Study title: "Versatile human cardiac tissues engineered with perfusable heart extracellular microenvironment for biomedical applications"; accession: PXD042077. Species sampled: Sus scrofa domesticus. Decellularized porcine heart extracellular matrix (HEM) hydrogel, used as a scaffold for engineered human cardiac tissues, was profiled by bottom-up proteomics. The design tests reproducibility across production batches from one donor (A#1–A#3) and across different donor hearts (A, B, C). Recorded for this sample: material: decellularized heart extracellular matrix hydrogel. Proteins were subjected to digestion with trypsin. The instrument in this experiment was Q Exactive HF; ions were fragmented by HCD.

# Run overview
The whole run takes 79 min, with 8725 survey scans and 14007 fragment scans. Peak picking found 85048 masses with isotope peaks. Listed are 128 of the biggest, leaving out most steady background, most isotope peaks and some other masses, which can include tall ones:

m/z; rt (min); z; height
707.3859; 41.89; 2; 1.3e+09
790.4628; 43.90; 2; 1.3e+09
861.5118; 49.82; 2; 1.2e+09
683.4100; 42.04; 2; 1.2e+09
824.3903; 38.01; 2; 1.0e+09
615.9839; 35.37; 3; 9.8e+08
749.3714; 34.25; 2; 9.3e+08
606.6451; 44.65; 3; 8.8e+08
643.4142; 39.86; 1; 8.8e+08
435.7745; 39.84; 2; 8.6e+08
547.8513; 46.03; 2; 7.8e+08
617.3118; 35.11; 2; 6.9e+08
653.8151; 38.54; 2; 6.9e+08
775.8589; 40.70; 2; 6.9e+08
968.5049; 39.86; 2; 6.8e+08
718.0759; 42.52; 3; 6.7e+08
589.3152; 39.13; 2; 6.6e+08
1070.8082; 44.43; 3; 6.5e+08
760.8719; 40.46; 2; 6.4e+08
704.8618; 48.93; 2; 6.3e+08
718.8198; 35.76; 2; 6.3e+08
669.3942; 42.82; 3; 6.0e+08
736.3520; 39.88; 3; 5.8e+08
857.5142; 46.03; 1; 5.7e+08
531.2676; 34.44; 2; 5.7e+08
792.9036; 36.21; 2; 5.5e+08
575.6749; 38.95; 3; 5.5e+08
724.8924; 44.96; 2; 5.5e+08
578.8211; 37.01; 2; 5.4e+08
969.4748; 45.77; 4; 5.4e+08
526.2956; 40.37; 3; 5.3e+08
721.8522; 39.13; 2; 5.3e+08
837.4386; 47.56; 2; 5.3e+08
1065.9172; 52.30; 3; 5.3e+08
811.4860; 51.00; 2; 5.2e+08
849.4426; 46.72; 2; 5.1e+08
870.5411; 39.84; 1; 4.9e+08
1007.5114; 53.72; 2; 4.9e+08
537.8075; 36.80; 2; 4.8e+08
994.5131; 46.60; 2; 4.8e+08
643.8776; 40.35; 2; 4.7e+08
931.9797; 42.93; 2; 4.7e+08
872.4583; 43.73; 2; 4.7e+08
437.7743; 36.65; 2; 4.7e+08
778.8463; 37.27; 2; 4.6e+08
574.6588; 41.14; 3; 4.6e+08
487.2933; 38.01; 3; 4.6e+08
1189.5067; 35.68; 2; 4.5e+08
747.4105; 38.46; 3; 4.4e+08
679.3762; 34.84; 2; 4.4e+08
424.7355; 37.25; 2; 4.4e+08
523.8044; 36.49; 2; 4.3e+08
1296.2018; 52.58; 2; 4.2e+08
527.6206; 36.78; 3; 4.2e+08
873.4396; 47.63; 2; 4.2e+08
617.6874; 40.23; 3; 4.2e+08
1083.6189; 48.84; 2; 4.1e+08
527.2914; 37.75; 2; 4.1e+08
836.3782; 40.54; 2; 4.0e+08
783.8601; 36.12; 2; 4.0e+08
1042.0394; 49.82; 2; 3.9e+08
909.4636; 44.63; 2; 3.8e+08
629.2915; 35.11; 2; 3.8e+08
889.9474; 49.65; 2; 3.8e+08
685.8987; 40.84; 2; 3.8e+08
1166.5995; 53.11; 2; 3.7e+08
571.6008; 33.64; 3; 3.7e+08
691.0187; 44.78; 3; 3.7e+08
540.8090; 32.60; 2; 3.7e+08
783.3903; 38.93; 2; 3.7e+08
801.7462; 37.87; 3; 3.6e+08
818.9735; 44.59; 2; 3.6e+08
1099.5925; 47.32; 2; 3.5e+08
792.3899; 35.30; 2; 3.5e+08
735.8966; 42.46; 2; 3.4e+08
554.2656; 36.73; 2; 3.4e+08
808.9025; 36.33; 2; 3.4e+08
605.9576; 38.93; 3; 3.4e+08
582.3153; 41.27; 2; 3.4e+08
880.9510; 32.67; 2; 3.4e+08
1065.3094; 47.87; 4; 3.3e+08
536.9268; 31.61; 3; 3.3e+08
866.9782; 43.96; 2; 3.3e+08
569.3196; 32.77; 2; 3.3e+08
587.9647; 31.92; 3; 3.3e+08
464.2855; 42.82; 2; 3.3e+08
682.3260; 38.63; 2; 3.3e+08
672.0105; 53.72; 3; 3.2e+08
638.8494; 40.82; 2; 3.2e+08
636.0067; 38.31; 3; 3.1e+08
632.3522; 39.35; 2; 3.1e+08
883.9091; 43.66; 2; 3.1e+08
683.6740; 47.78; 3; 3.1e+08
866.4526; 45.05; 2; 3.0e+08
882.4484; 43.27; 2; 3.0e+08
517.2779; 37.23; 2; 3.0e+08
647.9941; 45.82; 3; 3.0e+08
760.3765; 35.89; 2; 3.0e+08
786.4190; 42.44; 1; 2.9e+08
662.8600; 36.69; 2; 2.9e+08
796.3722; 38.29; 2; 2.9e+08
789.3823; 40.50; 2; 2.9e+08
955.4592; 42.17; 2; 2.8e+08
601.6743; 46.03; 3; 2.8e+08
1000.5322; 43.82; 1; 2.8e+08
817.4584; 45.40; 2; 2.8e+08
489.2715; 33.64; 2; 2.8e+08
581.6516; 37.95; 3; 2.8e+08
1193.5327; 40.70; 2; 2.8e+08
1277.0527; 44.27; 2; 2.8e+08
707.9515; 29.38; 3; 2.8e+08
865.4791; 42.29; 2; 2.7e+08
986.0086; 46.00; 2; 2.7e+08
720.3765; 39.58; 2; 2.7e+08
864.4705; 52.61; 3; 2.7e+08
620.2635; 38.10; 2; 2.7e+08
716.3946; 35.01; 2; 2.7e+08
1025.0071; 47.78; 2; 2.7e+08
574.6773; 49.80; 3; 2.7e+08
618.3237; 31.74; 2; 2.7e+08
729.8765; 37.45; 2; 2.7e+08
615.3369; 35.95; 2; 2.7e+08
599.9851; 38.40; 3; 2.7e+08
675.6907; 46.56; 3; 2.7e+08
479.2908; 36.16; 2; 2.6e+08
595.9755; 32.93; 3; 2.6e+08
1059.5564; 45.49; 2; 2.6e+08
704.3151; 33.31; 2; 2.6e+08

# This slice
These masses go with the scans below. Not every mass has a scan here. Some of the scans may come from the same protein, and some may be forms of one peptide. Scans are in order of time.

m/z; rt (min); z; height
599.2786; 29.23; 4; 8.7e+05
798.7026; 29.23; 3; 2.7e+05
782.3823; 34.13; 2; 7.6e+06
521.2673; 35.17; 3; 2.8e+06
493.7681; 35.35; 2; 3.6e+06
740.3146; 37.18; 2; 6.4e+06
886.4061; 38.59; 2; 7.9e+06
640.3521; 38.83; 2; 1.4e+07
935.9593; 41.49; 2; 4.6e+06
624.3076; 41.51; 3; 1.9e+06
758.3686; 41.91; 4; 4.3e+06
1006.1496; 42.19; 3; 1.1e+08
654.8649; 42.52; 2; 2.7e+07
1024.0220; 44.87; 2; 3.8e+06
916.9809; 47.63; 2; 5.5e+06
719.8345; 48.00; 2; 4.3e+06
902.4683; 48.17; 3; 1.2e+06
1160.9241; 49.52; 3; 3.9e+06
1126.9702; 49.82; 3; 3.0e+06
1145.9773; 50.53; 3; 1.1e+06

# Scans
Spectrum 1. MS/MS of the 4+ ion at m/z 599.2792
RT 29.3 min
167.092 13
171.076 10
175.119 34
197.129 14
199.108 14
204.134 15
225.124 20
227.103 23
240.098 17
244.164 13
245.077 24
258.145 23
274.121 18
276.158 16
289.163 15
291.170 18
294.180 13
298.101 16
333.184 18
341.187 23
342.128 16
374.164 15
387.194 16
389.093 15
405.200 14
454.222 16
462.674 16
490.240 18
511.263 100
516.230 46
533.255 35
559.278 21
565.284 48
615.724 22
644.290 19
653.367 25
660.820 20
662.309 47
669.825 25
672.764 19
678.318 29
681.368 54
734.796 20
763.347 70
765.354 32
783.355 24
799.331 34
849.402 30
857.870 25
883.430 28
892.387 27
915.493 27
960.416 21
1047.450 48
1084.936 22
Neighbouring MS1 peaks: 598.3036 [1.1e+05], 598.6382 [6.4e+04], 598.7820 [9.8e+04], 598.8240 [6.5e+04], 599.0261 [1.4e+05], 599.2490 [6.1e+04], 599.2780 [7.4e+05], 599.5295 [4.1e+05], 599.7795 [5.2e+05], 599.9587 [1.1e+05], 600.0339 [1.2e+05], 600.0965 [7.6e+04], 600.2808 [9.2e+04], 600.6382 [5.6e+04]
Annotation:
- b2-H2O, 225.124
- y2-H2O, 258.145
- y2, 276.158
- y3-H2O, 387.194
- y3, 405.200
- b4-H2O, 490.240
- y4-NH3, 516.230
- y4, 533.255
- y5-H2O, 644.290
- y5, 662.309
- b12-NH3²⁺, 669.825
- b12²⁺, 678.318
- y6, 763.347
- b7-H2O, 765.354
- b7, 783.355
- y7, 892.387
Peptide call: ELQHSTSTKVDEFETEQEEK 90%
From: Ig-like domain-containing protein (A0A8D1FYE2)

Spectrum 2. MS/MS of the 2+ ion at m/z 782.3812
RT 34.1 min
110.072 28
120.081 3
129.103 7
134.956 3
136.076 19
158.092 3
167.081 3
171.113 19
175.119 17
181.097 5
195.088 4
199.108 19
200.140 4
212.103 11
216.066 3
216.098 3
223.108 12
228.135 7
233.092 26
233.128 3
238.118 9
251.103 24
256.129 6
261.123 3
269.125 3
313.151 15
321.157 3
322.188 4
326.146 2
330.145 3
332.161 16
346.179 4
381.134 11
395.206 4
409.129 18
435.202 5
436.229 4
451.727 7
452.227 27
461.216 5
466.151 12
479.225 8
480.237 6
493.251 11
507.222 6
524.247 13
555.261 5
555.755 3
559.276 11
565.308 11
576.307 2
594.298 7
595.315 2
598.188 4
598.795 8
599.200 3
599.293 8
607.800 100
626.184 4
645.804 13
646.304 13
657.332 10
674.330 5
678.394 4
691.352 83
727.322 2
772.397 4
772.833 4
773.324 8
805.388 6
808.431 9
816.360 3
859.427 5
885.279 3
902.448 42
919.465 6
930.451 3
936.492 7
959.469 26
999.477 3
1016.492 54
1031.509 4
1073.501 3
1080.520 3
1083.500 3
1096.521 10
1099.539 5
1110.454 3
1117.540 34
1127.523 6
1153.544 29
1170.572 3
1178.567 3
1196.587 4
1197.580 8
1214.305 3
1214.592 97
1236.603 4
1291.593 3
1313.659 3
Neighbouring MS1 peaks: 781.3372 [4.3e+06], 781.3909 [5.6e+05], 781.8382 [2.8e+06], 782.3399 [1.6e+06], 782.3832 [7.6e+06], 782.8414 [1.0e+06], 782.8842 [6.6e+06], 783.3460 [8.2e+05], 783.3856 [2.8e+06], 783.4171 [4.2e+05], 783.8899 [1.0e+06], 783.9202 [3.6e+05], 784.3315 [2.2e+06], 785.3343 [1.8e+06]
Annotation:
- imm. F, 120.081
- imm. Y, 136.076
- y1-NH3, 158.092
- PT-CO internal, 171.113
- y1, 175.119
- PT-H2O internal, 181.097
- PT internal, 199.108
- PN internal, 212.103
- TGG internal, 216.098
- a2, 223.108
- b2-H2O, 233.092
- PTG-H2O internal, 238.118
- b2, 251.103
- PTG internal, 256.129
- GPN internal, 269.125
- NPT internal, 313.151
- y2, 322.188
- GGPN internal, 326.146
- b3-H2O, 332.161
- y3, 436.229
- y8²⁺, 451.727
- y9²⁺, 480.237
- y4, 493.251
- PTGGPN internal, 524.247
- y11²⁺, 559.276
- y5, 594.298
- y12-H2O²⁺, 598.795
- y12-H2O²⁺ iso1, 599.293
- y12²⁺, 607.800
- y13²⁺, 657.332
- y6-NH3, 674.330
- y6, 691.352
- y7, 805.388
- y8, 902.448
- y9, 959.469
- y10, 1016.492
- y11, 1117.540
- y12-H2O, 1196.587
- y12, 1214.592
- y13, 1313.659
Peptide call: YSVPTGGPNPTGNFR 99%
From: Ig-like domain-containing protein (A0A8D1FYE2)

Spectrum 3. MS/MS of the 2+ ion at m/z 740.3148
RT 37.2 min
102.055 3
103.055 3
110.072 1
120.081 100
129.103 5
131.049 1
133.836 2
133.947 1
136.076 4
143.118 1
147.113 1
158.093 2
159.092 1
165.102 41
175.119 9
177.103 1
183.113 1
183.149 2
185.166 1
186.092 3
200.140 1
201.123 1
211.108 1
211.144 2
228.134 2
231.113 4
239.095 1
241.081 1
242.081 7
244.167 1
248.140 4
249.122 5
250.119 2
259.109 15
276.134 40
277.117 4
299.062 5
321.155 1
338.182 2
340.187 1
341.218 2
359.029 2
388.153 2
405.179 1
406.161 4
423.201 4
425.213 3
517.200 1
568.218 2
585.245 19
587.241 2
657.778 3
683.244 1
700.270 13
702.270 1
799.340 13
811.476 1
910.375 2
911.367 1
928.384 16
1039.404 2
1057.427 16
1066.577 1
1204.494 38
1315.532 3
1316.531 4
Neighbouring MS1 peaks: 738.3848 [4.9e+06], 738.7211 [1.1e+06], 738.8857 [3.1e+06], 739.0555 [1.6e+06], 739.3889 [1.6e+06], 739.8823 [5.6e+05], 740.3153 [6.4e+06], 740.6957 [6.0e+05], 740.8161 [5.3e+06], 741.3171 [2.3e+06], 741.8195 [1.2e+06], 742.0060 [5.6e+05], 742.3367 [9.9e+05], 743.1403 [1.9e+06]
Annotation:
- imm. E, 102.055
- imm. F, 120.081
- imm. Y, 136.076
- y1-NH3, 158.093
- y1, 175.119
- a2, 248.140
- FE-CO internal, 249.122
- b2-NH3, 259.109
- b2, 276.134
- FE internal, 277.117
- y2-NH3, 321.155
- y2, 338.182
- FEE-H2O internal, 388.153
- QFE internal, 405.179
- FEE internal, 406.161
- b3, 423.201
- y3, 425.213
- y4-NH3, 568.218
- y4, 585.245
- y10-H2O²⁺, 657.778
- y5-NH3, 683.244
- y5, 700.270
- y6, 799.340
- y7-H2O, 910.375
- y7, 928.384
- y8, 1057.427
- y9, 1204.494
- y10-NH3, 1315.532
- y10-NH3 iso1, 1316.531
Peptide call: FQFEEVDC[+57.0215]SYR 99%
From: Ig-like domain-containing protein (A0A8D1FYE2)

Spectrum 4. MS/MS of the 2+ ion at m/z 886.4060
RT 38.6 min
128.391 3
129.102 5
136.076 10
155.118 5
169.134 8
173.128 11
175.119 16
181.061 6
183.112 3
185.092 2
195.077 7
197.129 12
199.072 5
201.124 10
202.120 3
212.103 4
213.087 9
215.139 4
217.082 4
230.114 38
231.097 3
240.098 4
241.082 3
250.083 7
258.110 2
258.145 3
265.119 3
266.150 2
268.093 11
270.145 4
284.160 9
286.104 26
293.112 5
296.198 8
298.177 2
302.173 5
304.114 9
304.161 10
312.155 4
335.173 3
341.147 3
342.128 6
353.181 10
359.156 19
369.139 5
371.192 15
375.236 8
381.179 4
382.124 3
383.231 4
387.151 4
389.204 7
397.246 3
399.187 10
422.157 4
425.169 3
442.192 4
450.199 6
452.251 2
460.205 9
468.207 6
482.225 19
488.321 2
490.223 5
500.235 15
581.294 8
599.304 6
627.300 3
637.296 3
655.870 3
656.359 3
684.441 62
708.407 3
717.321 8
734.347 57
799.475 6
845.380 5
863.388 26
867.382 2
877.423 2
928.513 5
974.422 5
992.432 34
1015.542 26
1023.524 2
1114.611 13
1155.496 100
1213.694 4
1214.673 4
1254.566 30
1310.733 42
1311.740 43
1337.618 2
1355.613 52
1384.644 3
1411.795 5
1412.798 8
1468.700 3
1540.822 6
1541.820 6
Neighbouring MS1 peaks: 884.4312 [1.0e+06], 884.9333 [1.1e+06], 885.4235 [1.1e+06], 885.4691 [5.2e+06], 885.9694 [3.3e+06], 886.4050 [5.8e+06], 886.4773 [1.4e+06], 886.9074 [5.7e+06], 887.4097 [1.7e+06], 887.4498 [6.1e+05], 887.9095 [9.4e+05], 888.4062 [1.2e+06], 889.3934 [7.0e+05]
Annotation:
- imm. Y, 136.076
- SI-CO internal, 173.128
- y1, 175.119
- SI-H2O internal, 183.112
- IT-H2O internal, 197.129
- b2-H2O, 199.072
- SI internal, 201.124
- IT internal, 215.139
- b2, 217.082
- YE-CO internal, 265.119
- SIT-H2O internal, 284.160
- b3-H2O, 286.104
- YE internal, 293.112
- SIT internal, 302.173
- b3, 304.114
- y2, 304.161
- SSIT internal, 389.204
- b4-H2O, 399.187
- YEE internal, 422.157
- y4, 490.223
- b5-H2O, 500.235
- b6-H2O, 599.304
- y5, 637.296
- y6-NH3, 717.321
- y6, 734.347
- y7-H2O, 845.380
- y7, 863.388
- y8-H2O, 974.422
- y8, 992.432
- y9, 1155.496
- y10, 1254.566
- y11, 1355.613
- y12, 1468.700
Peptide call: ESSITVYEEPFGEER 99%
From: Ig-like domain-containing protein (A0A8D1FYE2)

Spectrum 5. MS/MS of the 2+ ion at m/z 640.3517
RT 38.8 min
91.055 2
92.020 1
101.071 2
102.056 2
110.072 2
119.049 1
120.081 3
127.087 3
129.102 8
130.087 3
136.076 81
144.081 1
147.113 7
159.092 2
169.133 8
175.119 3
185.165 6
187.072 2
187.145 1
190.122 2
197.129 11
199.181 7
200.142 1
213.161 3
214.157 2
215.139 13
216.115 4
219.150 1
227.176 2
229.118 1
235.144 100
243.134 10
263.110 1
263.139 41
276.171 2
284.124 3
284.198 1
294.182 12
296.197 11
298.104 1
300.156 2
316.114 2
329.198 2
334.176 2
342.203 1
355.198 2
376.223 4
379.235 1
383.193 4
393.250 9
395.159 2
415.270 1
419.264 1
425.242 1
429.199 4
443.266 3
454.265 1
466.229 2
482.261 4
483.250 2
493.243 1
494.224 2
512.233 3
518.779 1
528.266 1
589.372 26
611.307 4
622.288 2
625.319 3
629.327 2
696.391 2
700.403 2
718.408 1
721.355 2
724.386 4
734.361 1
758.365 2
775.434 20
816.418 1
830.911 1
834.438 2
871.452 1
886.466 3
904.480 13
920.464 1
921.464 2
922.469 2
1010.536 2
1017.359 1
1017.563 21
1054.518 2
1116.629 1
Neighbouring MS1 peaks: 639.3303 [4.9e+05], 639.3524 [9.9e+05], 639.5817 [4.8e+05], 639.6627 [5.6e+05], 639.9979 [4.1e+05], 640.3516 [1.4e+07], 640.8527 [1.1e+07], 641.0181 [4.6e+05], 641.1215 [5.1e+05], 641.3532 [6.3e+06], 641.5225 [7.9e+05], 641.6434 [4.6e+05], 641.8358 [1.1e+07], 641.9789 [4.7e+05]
Annotation:
- imm. E, 102.056
- imm. F, 120.081
- y1-H2O, 129.102
- y1-NH3, 130.087
- imm. Y, 136.076
- y1, 147.113
- PV-CO internal, 169.133
- VL-CO internal, 185.165
- EG internal, 187.072
- PV internal, 197.129
- VL internal, 213.161
- LE-CO internal, 215.139
- a2, 235.144
- LE internal, 243.134
- b2, 263.139
- y2-H2O, 276.171
- GEP internal, 284.124
- y2, 294.182
- PVV internal, 296.197
- EGE-H2O internal, 298.104
- LEG internal, 300.156
- EGE internal, 316.114
- VLE internal, 342.203
- b3, 376.223
- GEPV internal, 383.193
- y3, 393.250
- EPVV internal, 425.242
- LEGE internal, 429.199
- PVVF internal, 443.266
- y5, 589.372
- y6-H2O, 700.403
- y6, 718.408
- y7, 775.434
- y8-H2O, 886.466
- y8, 904.480
- y9, 1017.563
- y10, 1116.629
Peptide call: YVLEGEPVVFK 99%
From: Ig-like domain-containing protein (A0A8D1FYE2)
Likely co-fragmented peptide: ILGYIVEMQSK (2+), giving b2 227.176, b3 284.198, y4 493.243, y5 622.288, y6 721.355, y7 834.438, y9 1054.518

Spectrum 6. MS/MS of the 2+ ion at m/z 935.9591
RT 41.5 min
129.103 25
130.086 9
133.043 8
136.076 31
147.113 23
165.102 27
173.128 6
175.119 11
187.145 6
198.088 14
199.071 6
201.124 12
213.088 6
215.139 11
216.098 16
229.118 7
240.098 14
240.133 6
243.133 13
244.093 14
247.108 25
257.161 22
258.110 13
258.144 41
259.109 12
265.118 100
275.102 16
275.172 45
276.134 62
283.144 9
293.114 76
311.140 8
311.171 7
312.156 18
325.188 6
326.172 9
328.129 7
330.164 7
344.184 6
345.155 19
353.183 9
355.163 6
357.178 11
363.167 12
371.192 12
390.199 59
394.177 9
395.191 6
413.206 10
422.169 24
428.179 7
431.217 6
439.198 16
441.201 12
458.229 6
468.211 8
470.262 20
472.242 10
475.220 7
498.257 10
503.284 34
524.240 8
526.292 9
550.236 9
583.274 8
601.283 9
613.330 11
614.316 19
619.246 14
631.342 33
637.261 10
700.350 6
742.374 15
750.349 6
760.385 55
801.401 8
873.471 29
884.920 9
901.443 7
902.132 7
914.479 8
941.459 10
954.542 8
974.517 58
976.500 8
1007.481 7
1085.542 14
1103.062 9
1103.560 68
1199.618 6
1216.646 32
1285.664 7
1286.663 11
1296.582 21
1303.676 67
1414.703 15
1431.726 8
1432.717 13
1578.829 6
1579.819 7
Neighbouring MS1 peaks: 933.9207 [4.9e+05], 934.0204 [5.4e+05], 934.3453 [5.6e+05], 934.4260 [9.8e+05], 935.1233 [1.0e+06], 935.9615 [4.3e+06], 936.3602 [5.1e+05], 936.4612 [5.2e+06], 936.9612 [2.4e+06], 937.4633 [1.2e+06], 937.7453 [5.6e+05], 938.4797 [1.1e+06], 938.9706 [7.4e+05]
Annotation:
- y1-H2O, 129.103
- y1-NH3, 130.086
- imm. Y, 136.076
- y1, 147.113
- SL-CO internal, 173.128
- TI-CO internal, 187.145
- QS-H2O internal, 198.088
- SL internal, 201.124
- TI internal, 215.139
- QS internal, 216.098
- ID internal, 229.118
- EQ-H2O internal, 240.098
- LE internal, 243.133
- DQ internal, 244.093
- y2-H2O, 257.161
- EQ internal, 258.110
- y2-NH3, 258.144
- a2, 265.118
- b2-H2O, 275.102
- y2, 275.172
- FQ internal, 276.134
- YF-CO internal, 283.144
- b2, 293.114
- YF internal, 311.140
- SLE-H2O internal, 312.156
- LET-H2O internal, 326.172
- SLE internal, 330.164
- LET internal, 344.184
- FQS-H2O internal, 345.155
- IEQ-H2O internal, 353.183
- QID internal, 357.178
- FQS internal, 363.167
- IEQ internal, 371.192
- y3, 390.199
- b3-H2O, 422.169
- SLET internal, 431.217
- YFQ internal, 439.198
- QSLE internal, 458.229
- TIEQ internal, 472.242
- y4, 503.284
- b4-H2O, 550.236
- y5-H2O, 613.330
- y5-NH3, 614.316
- y5, 631.342
- b5-H2O, 637.261
- y6-H2O, 742.374
- b6-H2O, 750.349
- y6, 760.385
- y7, 873.471
- y8, 974.517
- y9-H2O, 1085.542
- y9, 1103.560
- y10-NH3, 1199.618
- y10, 1216.646
- y11-H2O, 1285.664
- y11, 1303.676
- y12-NH3, 1414.703
- y12, 1431.726
Peptide call: EYFQSLETIEQIDQK 99%
From: Ig-like domain-containing protein (A0A8D1FYE2)

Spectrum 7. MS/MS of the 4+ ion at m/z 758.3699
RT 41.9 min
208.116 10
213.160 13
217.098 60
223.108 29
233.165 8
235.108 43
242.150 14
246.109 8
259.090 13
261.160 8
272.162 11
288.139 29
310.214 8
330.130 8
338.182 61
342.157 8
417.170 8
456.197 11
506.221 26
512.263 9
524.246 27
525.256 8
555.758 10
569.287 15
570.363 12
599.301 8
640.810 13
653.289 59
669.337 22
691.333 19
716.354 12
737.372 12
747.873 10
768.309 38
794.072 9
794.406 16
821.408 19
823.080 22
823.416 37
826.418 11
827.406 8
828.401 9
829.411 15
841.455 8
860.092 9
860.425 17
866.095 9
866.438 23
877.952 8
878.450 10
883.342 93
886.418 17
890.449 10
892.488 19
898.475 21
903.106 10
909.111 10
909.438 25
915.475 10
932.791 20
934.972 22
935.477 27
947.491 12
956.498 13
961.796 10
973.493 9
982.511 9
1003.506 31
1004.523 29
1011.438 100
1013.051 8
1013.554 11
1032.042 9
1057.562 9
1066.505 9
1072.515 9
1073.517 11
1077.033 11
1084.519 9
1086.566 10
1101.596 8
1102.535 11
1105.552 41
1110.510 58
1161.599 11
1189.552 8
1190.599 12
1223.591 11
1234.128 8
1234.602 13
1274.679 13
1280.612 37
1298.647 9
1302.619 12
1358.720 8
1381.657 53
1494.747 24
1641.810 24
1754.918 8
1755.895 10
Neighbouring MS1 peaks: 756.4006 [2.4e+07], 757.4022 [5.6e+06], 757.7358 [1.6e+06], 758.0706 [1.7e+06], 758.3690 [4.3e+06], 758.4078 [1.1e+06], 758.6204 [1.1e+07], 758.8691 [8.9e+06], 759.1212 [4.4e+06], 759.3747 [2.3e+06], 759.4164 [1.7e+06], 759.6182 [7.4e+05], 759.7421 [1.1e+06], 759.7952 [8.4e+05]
Annotation:
- LV internal, 213.160
- b2-H2O, 217.098
- LF-CO internal, 233.165
- b2, 235.108
- EE internal, 259.090
- LF internal, 261.160
- ITG internal, 272.162
- b3-H2O, 288.139
- AEE internal, 330.130
- y2, 338.182
- GFH internal, 342.157
- GFHN internal, 456.197
- y8²⁺, 506.221
- FHNL internal, 512.263
- y4, 524.246
- y9²⁺, 555.758
- y11²⁺, 640.810
- y5, 653.289
- y17³⁺, 669.337
- y12²⁺, 691.333
- y19³⁺, 737.372
- y13²⁺, 747.873
- y6, 768.309
- y21³⁺, 794.072
- y21³⁺ iso1, 794.406
- y14²⁺, 821.408
- y22³⁺, 823.080
- y22³⁺ iso1, 823.416
- y23³⁺, 866.095
- y15²⁺, 877.952
- y15²⁺ iso1, 878.450
- y7, 883.342
- y24³⁺, 909.111
- y24³⁺ iso1, 909.438
- y25³⁺, 932.791
- y16²⁺, 934.972
- y16²⁺ iso1, 935.477
- y26³⁺, 961.796
- y17²⁺, 1003.506
- y8, 1011.438
- y18²⁺, 1077.033
- y19²⁺, 1105.552
- y9, 1110.510
- y21²⁺, 1190.599
- y10, 1223.591
- y22²⁺, 1234.128
- y11, 1280.612
- y23²⁺, 1298.647
- y12, 1381.657
- y13, 1494.747
- y14, 1641.810
- y15, 1754.918
Peptide call: FSAEESGIGFHNLFITGLVKDDEGEYR 99%
From: Ig-like domain-containing protein (A0A8D1FYE2)

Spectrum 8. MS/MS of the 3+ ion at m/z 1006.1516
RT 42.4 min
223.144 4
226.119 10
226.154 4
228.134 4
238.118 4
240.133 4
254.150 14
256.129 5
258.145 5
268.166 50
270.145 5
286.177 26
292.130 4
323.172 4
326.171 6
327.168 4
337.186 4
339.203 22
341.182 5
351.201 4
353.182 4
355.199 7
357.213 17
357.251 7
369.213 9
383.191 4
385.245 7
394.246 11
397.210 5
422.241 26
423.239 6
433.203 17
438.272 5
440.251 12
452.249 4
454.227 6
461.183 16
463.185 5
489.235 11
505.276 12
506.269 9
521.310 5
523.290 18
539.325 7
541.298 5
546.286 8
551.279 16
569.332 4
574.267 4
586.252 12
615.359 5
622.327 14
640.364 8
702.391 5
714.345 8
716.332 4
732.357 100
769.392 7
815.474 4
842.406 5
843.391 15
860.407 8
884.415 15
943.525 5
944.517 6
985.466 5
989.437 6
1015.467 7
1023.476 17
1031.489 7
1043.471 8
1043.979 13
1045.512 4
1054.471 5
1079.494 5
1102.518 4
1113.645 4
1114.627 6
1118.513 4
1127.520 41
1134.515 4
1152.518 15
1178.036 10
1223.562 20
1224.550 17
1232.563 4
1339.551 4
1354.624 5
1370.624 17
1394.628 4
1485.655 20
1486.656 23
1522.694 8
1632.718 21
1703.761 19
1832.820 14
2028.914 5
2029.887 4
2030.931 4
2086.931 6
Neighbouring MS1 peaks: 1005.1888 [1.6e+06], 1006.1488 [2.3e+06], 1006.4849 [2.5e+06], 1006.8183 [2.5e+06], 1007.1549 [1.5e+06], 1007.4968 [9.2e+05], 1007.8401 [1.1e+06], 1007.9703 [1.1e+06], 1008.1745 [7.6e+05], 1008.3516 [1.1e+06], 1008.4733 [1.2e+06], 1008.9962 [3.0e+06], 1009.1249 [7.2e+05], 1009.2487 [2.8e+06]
Annotation: -
Peptide call: no reliable match

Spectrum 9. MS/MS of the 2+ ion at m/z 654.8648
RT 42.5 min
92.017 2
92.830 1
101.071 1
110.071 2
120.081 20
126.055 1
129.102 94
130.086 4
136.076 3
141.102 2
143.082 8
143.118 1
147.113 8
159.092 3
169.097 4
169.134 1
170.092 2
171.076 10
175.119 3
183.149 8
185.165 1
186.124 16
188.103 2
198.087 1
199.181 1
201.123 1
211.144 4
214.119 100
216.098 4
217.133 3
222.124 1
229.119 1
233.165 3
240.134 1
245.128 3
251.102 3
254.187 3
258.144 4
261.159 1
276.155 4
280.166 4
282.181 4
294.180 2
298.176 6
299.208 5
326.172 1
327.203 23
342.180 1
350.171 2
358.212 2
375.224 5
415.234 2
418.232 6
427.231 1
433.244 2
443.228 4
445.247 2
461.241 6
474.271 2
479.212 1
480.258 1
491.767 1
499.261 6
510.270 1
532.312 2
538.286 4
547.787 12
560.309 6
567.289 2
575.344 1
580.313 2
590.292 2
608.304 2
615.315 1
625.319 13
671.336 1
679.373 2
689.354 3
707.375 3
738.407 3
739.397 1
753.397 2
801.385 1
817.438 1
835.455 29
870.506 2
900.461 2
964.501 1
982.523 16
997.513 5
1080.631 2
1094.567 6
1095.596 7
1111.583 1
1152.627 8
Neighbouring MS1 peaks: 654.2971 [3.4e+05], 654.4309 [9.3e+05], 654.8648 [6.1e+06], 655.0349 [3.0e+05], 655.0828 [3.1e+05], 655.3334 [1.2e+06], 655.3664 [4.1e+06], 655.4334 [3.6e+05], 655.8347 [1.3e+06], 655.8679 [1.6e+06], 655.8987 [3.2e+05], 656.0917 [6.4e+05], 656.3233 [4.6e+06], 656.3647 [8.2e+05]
Annotation: -
Peptide call: unidentified

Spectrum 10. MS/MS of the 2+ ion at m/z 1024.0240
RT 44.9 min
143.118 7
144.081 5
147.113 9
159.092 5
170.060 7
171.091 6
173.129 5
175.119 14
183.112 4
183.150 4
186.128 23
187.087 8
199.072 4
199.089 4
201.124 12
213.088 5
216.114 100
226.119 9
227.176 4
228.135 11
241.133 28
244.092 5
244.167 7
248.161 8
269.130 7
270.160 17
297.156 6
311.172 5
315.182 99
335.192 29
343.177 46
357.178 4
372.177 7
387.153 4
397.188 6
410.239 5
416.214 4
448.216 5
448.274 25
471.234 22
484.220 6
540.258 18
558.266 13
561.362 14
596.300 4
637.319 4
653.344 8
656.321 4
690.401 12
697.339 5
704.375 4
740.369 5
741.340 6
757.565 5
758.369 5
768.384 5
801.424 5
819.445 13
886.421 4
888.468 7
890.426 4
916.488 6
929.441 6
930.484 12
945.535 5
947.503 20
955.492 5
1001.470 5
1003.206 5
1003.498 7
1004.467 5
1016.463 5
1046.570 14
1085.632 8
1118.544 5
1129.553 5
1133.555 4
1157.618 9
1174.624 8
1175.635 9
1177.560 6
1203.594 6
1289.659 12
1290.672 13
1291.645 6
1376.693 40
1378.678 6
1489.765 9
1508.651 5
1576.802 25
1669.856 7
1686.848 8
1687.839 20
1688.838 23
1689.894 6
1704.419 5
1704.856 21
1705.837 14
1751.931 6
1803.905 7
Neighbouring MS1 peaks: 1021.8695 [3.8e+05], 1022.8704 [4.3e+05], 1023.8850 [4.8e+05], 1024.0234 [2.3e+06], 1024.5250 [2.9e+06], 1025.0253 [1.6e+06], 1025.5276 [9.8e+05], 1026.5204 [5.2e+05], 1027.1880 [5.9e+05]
Annotation:
- y1, 147.113
- imm. W, 159.092
- SL-CO internal, 173.129
- SL-H2O internal, 183.112
- SL internal, 201.124
- a1, 216.114
- LL internal, 227.176
- VQ internal, 228.135
- DQ internal, 244.092
- y2, 248.161
- a2, 315.182
- y3, 335.192
- b2, 343.177
- VQE internal, 357.178
- EEL internal, 372.177
- QEE internal, 387.153
- QSLS internal, 416.214
- y4, 448.274
- b3, 471.234
- b4-H2O, 540.258
- b4, 558.266
- y5, 561.362
- b5-H2O, 653.344
- y6, 690.401
- b6-H2O, 740.369
- y7-H2O, 801.424
- y7, 819.445
- y8-NH3, 930.484
- y8, 947.503
- b8, 1001.470
- y9, 1046.570
- y10-NH3, 1157.618
- y10, 1174.624
- y10 iso1, 1175.635
- y11, 1289.659
- y11 iso1, 1290.672
- y12, 1376.693
- y13, 1489.765
- y14, 1576.802
- y15-H2O, 1686.848
- y15-NH3, 1687.839
- y15-NH3 iso1, 1688.838
- y15, 1704.856
- y16, 1803.905
Peptide call: [+57.0215]-WVQSLSDQVQEELLSTK 70%; another sequence or form 30%
From: Apolipoprotein E (APOE, P18650), if the peptide is right

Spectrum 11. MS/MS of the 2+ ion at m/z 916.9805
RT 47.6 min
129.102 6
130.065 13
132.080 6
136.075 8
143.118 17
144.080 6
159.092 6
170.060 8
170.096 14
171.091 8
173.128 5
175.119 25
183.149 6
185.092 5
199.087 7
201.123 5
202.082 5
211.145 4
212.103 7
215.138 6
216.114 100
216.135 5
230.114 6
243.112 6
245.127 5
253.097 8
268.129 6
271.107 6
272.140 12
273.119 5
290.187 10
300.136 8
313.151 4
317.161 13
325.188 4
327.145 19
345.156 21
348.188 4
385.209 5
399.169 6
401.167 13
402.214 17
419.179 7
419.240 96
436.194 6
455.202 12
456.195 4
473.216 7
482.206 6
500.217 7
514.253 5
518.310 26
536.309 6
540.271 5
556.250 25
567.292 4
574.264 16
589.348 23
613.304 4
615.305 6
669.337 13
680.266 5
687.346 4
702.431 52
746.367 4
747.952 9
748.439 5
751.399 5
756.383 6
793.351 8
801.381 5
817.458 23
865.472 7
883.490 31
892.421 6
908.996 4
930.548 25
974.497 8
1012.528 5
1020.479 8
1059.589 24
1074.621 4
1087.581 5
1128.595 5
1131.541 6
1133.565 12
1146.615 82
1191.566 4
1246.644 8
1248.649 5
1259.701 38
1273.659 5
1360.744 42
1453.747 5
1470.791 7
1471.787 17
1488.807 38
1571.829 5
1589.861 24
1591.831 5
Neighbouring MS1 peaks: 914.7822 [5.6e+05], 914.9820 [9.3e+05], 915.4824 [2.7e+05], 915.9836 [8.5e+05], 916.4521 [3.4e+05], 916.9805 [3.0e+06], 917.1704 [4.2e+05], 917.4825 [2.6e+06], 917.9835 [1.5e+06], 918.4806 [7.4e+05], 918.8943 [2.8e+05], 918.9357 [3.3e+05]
Annotation:
- imm. W, 159.092
- LS-CO internal, 173.128
- y1, 175.119
- LS internal, 201.123
- TQ-H2O internal, 212.103
- TL internal, 215.138
- a1, 216.114
- TQ internal, 230.114
- PF internal, 245.127
- a2, 317.161
- b2-H2O, 327.145
- b2, 345.156
- y3-NH3, 402.214
- y3, 419.240
- b3-H2O, 455.202
- b3-NH3, 456.195
- b3, 473.216
- y4, 518.310
- b4-H2O, 556.250
- b4, 574.264
- y5, 589.348
- b5-H2O, 669.337
- b5, 687.346
- y6, 702.431
- y7, 817.458
- y8, 930.548
- y9, 1059.589
- y10-H2O, 1128.595
- b9, 1131.541
- y10, 1146.615
- y11, 1259.701
- y12, 1360.744
- y13-H2O, 1470.791
- y13-NH3, 1471.787
- y13, 1488.807
- y14-H2O, 1571.829
- y14, 1589.861
Peptide call: [+57.0215]-WTQTLSELDLAVPFR 85%; another sequence or form 15%
From: Nuclear migration protein nudC (NUDC, A0A4X1UR50)

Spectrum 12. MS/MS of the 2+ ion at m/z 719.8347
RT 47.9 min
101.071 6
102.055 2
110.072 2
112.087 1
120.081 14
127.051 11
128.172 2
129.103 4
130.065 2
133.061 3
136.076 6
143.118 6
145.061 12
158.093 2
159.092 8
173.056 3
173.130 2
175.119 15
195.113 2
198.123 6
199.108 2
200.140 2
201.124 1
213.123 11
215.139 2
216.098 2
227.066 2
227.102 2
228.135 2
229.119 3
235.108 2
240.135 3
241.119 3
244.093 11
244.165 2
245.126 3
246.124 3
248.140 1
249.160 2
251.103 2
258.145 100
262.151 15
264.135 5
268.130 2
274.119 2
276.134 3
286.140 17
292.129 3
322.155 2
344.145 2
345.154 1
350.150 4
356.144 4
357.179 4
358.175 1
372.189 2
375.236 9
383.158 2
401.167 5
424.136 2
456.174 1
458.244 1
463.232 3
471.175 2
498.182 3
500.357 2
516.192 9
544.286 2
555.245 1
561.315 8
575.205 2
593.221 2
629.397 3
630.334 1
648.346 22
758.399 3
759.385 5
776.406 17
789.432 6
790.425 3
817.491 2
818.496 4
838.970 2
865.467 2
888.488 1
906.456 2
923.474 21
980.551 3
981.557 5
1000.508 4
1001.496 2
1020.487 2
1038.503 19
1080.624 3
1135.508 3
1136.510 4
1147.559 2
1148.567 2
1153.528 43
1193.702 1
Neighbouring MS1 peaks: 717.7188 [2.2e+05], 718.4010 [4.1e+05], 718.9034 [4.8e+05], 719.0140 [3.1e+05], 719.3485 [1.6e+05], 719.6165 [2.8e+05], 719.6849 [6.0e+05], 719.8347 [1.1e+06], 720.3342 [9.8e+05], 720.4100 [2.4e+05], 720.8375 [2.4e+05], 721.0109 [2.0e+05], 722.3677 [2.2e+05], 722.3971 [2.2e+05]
Annotation: -
Peptide call: no peptide assigned

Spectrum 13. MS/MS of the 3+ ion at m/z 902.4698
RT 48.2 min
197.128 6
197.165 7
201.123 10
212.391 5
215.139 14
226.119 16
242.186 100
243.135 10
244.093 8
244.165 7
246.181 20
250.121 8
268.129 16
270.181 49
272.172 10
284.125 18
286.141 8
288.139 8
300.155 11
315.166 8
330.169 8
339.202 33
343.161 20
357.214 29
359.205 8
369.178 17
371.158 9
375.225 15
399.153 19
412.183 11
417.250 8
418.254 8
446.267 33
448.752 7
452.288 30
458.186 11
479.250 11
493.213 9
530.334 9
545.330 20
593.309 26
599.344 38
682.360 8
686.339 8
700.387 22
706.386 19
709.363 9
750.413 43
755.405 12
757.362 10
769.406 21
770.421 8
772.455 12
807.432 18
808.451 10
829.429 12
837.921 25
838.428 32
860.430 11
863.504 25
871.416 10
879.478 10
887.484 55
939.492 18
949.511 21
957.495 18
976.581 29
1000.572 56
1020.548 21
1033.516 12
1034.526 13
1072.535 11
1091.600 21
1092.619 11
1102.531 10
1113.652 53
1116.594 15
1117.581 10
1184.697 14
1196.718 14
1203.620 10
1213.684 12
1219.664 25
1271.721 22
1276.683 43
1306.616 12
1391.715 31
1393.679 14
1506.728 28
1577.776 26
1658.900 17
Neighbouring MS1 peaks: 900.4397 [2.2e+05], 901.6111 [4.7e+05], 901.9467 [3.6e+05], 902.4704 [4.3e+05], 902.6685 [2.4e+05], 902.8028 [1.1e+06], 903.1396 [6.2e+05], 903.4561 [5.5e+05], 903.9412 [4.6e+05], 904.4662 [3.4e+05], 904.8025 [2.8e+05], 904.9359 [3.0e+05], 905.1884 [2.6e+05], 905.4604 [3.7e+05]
Annotation:
- a2, 242.186
- y2, 246.181
- TPS-H2O internal, 268.129
- b2, 270.181
- TPS internal, 286.141
- VAE internal, 300.155
- b3-H2O, 339.202
- LDN internal, 343.161
- b3, 357.214
- y3, 375.225
- b4-H2O, 452.288
- y5, 545.330
- b5, 599.344
- b6, 700.387
- b7-H2O, 769.406
- y7, 772.455
- y8, 887.484
- y9, 1000.572
- y10, 1113.652
- y11, 1184.697
- y12, 1271.721
Peptide call: [+57.0215]-LVSLETSC[+57.0215]TPSTTSAILDNLVAEVK 75%; another sequence or form 25%
From: EMI domain-containing protein (A0A8D1WEG5), if the peptide is right

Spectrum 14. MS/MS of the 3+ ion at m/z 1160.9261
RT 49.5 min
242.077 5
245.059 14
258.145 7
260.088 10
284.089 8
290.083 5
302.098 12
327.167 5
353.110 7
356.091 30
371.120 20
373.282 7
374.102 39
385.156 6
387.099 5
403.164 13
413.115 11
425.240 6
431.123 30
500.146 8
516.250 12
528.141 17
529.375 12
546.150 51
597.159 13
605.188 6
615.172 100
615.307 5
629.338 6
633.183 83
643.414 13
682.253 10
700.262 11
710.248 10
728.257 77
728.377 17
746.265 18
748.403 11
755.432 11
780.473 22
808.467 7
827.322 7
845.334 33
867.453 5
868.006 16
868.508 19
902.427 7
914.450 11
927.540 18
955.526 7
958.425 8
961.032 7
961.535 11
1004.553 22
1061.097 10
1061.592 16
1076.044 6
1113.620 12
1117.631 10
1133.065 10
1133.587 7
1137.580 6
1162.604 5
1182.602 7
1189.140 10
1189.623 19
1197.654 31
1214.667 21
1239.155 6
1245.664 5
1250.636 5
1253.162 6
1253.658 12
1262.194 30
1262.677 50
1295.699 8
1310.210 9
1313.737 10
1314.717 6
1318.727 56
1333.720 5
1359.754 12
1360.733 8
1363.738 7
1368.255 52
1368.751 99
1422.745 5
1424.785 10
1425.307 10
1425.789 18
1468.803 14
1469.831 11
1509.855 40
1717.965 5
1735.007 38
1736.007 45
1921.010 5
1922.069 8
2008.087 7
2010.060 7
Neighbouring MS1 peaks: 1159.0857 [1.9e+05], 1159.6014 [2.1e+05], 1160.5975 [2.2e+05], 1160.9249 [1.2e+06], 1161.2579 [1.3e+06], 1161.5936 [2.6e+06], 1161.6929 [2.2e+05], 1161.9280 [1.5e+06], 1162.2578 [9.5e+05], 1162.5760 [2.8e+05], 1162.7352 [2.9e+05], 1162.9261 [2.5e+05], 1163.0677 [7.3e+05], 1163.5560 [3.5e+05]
Annotation:
- GDS-H2O internal, 242.077
- b2, 245.059
- LSG internal, 258.145
- GDS internal, 260.088
- EGD-H2O internal, 284.089
- EC[+57.0215] internal, 290.083
- EGD internal, 302.098
- b3-H2O, 356.091
- y3, 373.282
- b3, 374.102
- LEC[+57.0215]-H2O internal, 385.156
- LEC[+57.0215] internal, 403.164
- b4-H2O, 413.115
- b4, 431.123
- LEC[+57.0215]L internal, 516.250
- b5-H2O, 528.141
- y5, 529.375
- b5, 546.150
- a6, 605.188
- b6-H2O, 615.172
- b6, 633.183
- y6, 643.414
- b7-H2O, 728.257
- b7, 746.265
- y13²⁺, 755.432
- y7, 780.473
- b8-H2O, 827.322
- b8, 845.334
- y15²⁺, 868.006
- y15²⁺ iso1, 868.508
- y8, 927.540
- b9, 958.425
- y17²⁺, 961.032
- y17²⁺ iso1, 961.535
- y18²⁺, 1004.553
- y19²⁺, 1061.097
- y19²⁺ iso1, 1061.592
- y9, 1113.620
- y20²⁺, 1117.631
- y21-NH3²⁺, 1189.140
- y21²⁺, 1197.654
- y10, 1214.667
- y22-H2O²⁺, 1253.162
- y22-NH3²⁺, 1253.658
- y23-NH3²⁺, 1310.210
- y11, 1313.737
- y23²⁺, 1318.727
- y24²⁺, 1368.255
- y24²⁺ iso1, 1368.751
- y25²⁺, 1424.785
- y13, 1509.855
- y15-NH3, 1717.965
- y15, 1735.007
- y15 iso1, 1736.007
- y18, 2008.087
Peptide call: C[+39.9949]TEGDSIVLEC[+57.0215]LLSGEPKPVVTWFHNGVLLK 75%; another sequence or form 25%
From: Ig-like domain-containing protein (A0A8D1FYE2), if the peptide is right

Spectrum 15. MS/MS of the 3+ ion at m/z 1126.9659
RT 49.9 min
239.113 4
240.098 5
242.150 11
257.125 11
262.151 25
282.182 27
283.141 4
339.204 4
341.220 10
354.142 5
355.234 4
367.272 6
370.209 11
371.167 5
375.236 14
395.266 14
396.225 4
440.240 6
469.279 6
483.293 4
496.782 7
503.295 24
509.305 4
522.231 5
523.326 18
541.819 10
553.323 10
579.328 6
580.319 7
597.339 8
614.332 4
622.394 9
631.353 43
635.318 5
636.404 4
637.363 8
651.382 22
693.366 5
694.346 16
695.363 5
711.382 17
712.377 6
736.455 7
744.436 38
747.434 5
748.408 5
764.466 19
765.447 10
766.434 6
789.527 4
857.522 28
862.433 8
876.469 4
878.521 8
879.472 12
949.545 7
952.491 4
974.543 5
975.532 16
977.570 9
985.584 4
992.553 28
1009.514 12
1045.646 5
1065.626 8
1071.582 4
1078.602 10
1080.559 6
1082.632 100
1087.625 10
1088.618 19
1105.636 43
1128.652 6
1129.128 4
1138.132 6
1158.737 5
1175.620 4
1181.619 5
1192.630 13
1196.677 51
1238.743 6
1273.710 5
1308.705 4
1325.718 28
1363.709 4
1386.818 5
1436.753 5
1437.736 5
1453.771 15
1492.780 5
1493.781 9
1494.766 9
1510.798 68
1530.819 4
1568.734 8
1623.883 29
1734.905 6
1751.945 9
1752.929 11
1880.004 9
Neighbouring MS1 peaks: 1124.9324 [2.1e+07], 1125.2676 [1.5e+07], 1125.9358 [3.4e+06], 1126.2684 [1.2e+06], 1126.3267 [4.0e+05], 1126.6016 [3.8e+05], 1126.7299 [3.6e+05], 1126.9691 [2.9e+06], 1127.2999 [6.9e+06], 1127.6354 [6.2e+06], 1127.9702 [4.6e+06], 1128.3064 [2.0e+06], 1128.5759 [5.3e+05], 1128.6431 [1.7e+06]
Annotation:
- IQ internal, 242.150
- QQ internal, 257.125
- y2, 262.151
- PAL internal, 282.182
- NPA internal, 283.141
- PQL internal, 339.204
- b3, 341.220
- LLQ internal, 355.234
- IQQ internal, 370.209
- QQN internal, 371.167
- y3, 375.236
- PALL internal, 395.266
- NPAL internal, 396.225
- b4, 469.279
- LLQQ internal, 483.293
- y4, 503.295
- PALLQ internal, 523.326
- y9²⁺, 541.819
- b5-H2O, 579.328
- b5, 597.339
- y5-NH3, 614.332
- y5, 631.353
- PALLQQ internal, 651.382
- b6-H2O, 693.366
- b6-NH3, 694.346
- b6, 711.382
- y6, 744.436
- y7, 857.522
- y15²⁺, 876.469
- b8, 879.472
- b9-H2O, 974.543
- b9-NH3, 975.532
- y8, 985.584
- b9, 992.553
- y9, 1082.632
- b10-H2O, 1087.625
- b10-NH3, 1088.618
- b10, 1105.636
- y20-NH3²⁺, 1129.128
- y10, 1196.677
- y11-NH3, 1308.705
- y11, 1325.718
- b13, 1386.818
- y12-NH3, 1436.753
- y12, 1453.771
- y13-H2O, 1492.780
- y13-NH3, 1493.781
- y13, 1510.798
- y14, 1623.883
- y15-NH3, 1734.905
- y15, 1751.945
- y16, 1880.004
Peptide call: QVIQQNPALLPALLQQLGQENPQLLQQISR 99%
From: UV excision repair protein RAD23 (A0A8D1NB21)

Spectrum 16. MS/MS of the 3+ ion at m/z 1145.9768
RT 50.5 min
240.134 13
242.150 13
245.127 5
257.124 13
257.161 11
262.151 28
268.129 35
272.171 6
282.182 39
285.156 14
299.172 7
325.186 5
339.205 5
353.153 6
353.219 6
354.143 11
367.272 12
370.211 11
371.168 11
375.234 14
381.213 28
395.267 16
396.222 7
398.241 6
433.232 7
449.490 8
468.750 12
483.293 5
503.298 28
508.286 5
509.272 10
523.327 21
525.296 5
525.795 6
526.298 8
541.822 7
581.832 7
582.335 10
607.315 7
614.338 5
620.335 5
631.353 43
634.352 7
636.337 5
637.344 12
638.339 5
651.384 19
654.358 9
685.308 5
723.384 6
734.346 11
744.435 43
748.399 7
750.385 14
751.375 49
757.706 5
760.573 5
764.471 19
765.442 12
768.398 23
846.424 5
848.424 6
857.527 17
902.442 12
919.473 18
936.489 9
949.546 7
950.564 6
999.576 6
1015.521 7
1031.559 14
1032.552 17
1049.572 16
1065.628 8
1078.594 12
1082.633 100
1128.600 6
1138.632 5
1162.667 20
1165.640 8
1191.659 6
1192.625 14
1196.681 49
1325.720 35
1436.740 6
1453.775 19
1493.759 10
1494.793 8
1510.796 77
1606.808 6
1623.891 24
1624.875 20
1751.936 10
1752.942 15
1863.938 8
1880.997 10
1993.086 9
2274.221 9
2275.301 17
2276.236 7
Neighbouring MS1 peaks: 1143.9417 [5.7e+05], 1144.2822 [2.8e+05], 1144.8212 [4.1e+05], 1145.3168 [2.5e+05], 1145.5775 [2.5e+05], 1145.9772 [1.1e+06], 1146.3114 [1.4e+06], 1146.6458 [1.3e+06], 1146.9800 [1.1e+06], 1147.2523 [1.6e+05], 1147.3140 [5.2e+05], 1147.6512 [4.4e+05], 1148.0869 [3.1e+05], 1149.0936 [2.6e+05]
Annotation: -
Peptide call: no confident match

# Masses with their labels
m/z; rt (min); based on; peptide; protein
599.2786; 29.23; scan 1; ELQHSTSTKVDEFETEQEEK; Ig-like domain-containing protein (A0A8D1FYE2)
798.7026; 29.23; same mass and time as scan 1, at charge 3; ELQHSTSTKVDEFETEQEEK; Ig-like domain-containing protein (A0A8D1FYE2)
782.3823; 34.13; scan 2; YSVPTGGPNPTGNFR; Ig-like domain-containing protein (A0A8D1FYE2)
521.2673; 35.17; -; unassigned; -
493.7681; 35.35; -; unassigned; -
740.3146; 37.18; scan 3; FQFEEVDC[+57.0215]SYR; Ig-like domain-containing protein (A0A8D1FYE2)
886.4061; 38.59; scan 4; ESSITVYEEPFGEER; Ig-like domain-containing protein (A0A8D1FYE2)
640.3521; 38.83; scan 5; YVLEGEPVVFK; Ig-like domain-containing protein (A0A8D1FYE2)
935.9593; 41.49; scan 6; EYFQSLETIEQIDQK; Ig-like domain-containing protein (A0A8D1FYE2)
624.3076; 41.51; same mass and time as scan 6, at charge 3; EYFQSLETIEQIDQK; Ig-like domain-containing protein (A0A8D1FYE2)
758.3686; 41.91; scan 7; FSAEESGIGFHNLFITGLVKDDEGEYR; Ig-like domain-containing protein (A0A8D1FYE2)
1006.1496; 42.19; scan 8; unassigned; -
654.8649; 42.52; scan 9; unassigned; -
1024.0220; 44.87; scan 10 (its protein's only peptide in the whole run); [+57.0215]-WVQSLSDQVQEELLSTK (uncertain); APOE, if the peptide is right (rests on one peptide)
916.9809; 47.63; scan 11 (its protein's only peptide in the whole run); [+57.0215]-WTQTLSELDLAVPFR; NUDC (rests on one peptide)
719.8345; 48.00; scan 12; unassigned; -
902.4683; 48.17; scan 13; [+57.0215]-LVSLETSC[+57.0215]TPSTTSAILDNLVAEVK (uncertain); EMI domain-containing protein (A0A8D1WEG5), if the peptide is right
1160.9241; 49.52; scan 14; C[+39.9949]TEGDSIVLEC[+57.0215]LLSGEPKPVVTWFHNGVLLK (uncertain); Ig-like domain-containing protein (A0A8D1FYE2), if the peptide is right
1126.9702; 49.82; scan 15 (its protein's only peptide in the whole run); QVIQQNPALLPALLQQLGQENPQLLQQISR; UV excision repair protein RAD23 (A0A8D1NB21) (rests on one peptide)
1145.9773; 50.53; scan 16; unassigned; -

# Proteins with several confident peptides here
- Scans 1, 2, 3, 4, 5, 6 and 7: 7 peptides of Ig-like domain-containing protein (A0A8D1FYE2). These scans cover residues 3495-3505, 3890-3909, 4188-4198, 4288-4302, 4416-4430, 5095-5109 and 5537-5563 of its 5582 residues. Scan 14 may belong here too.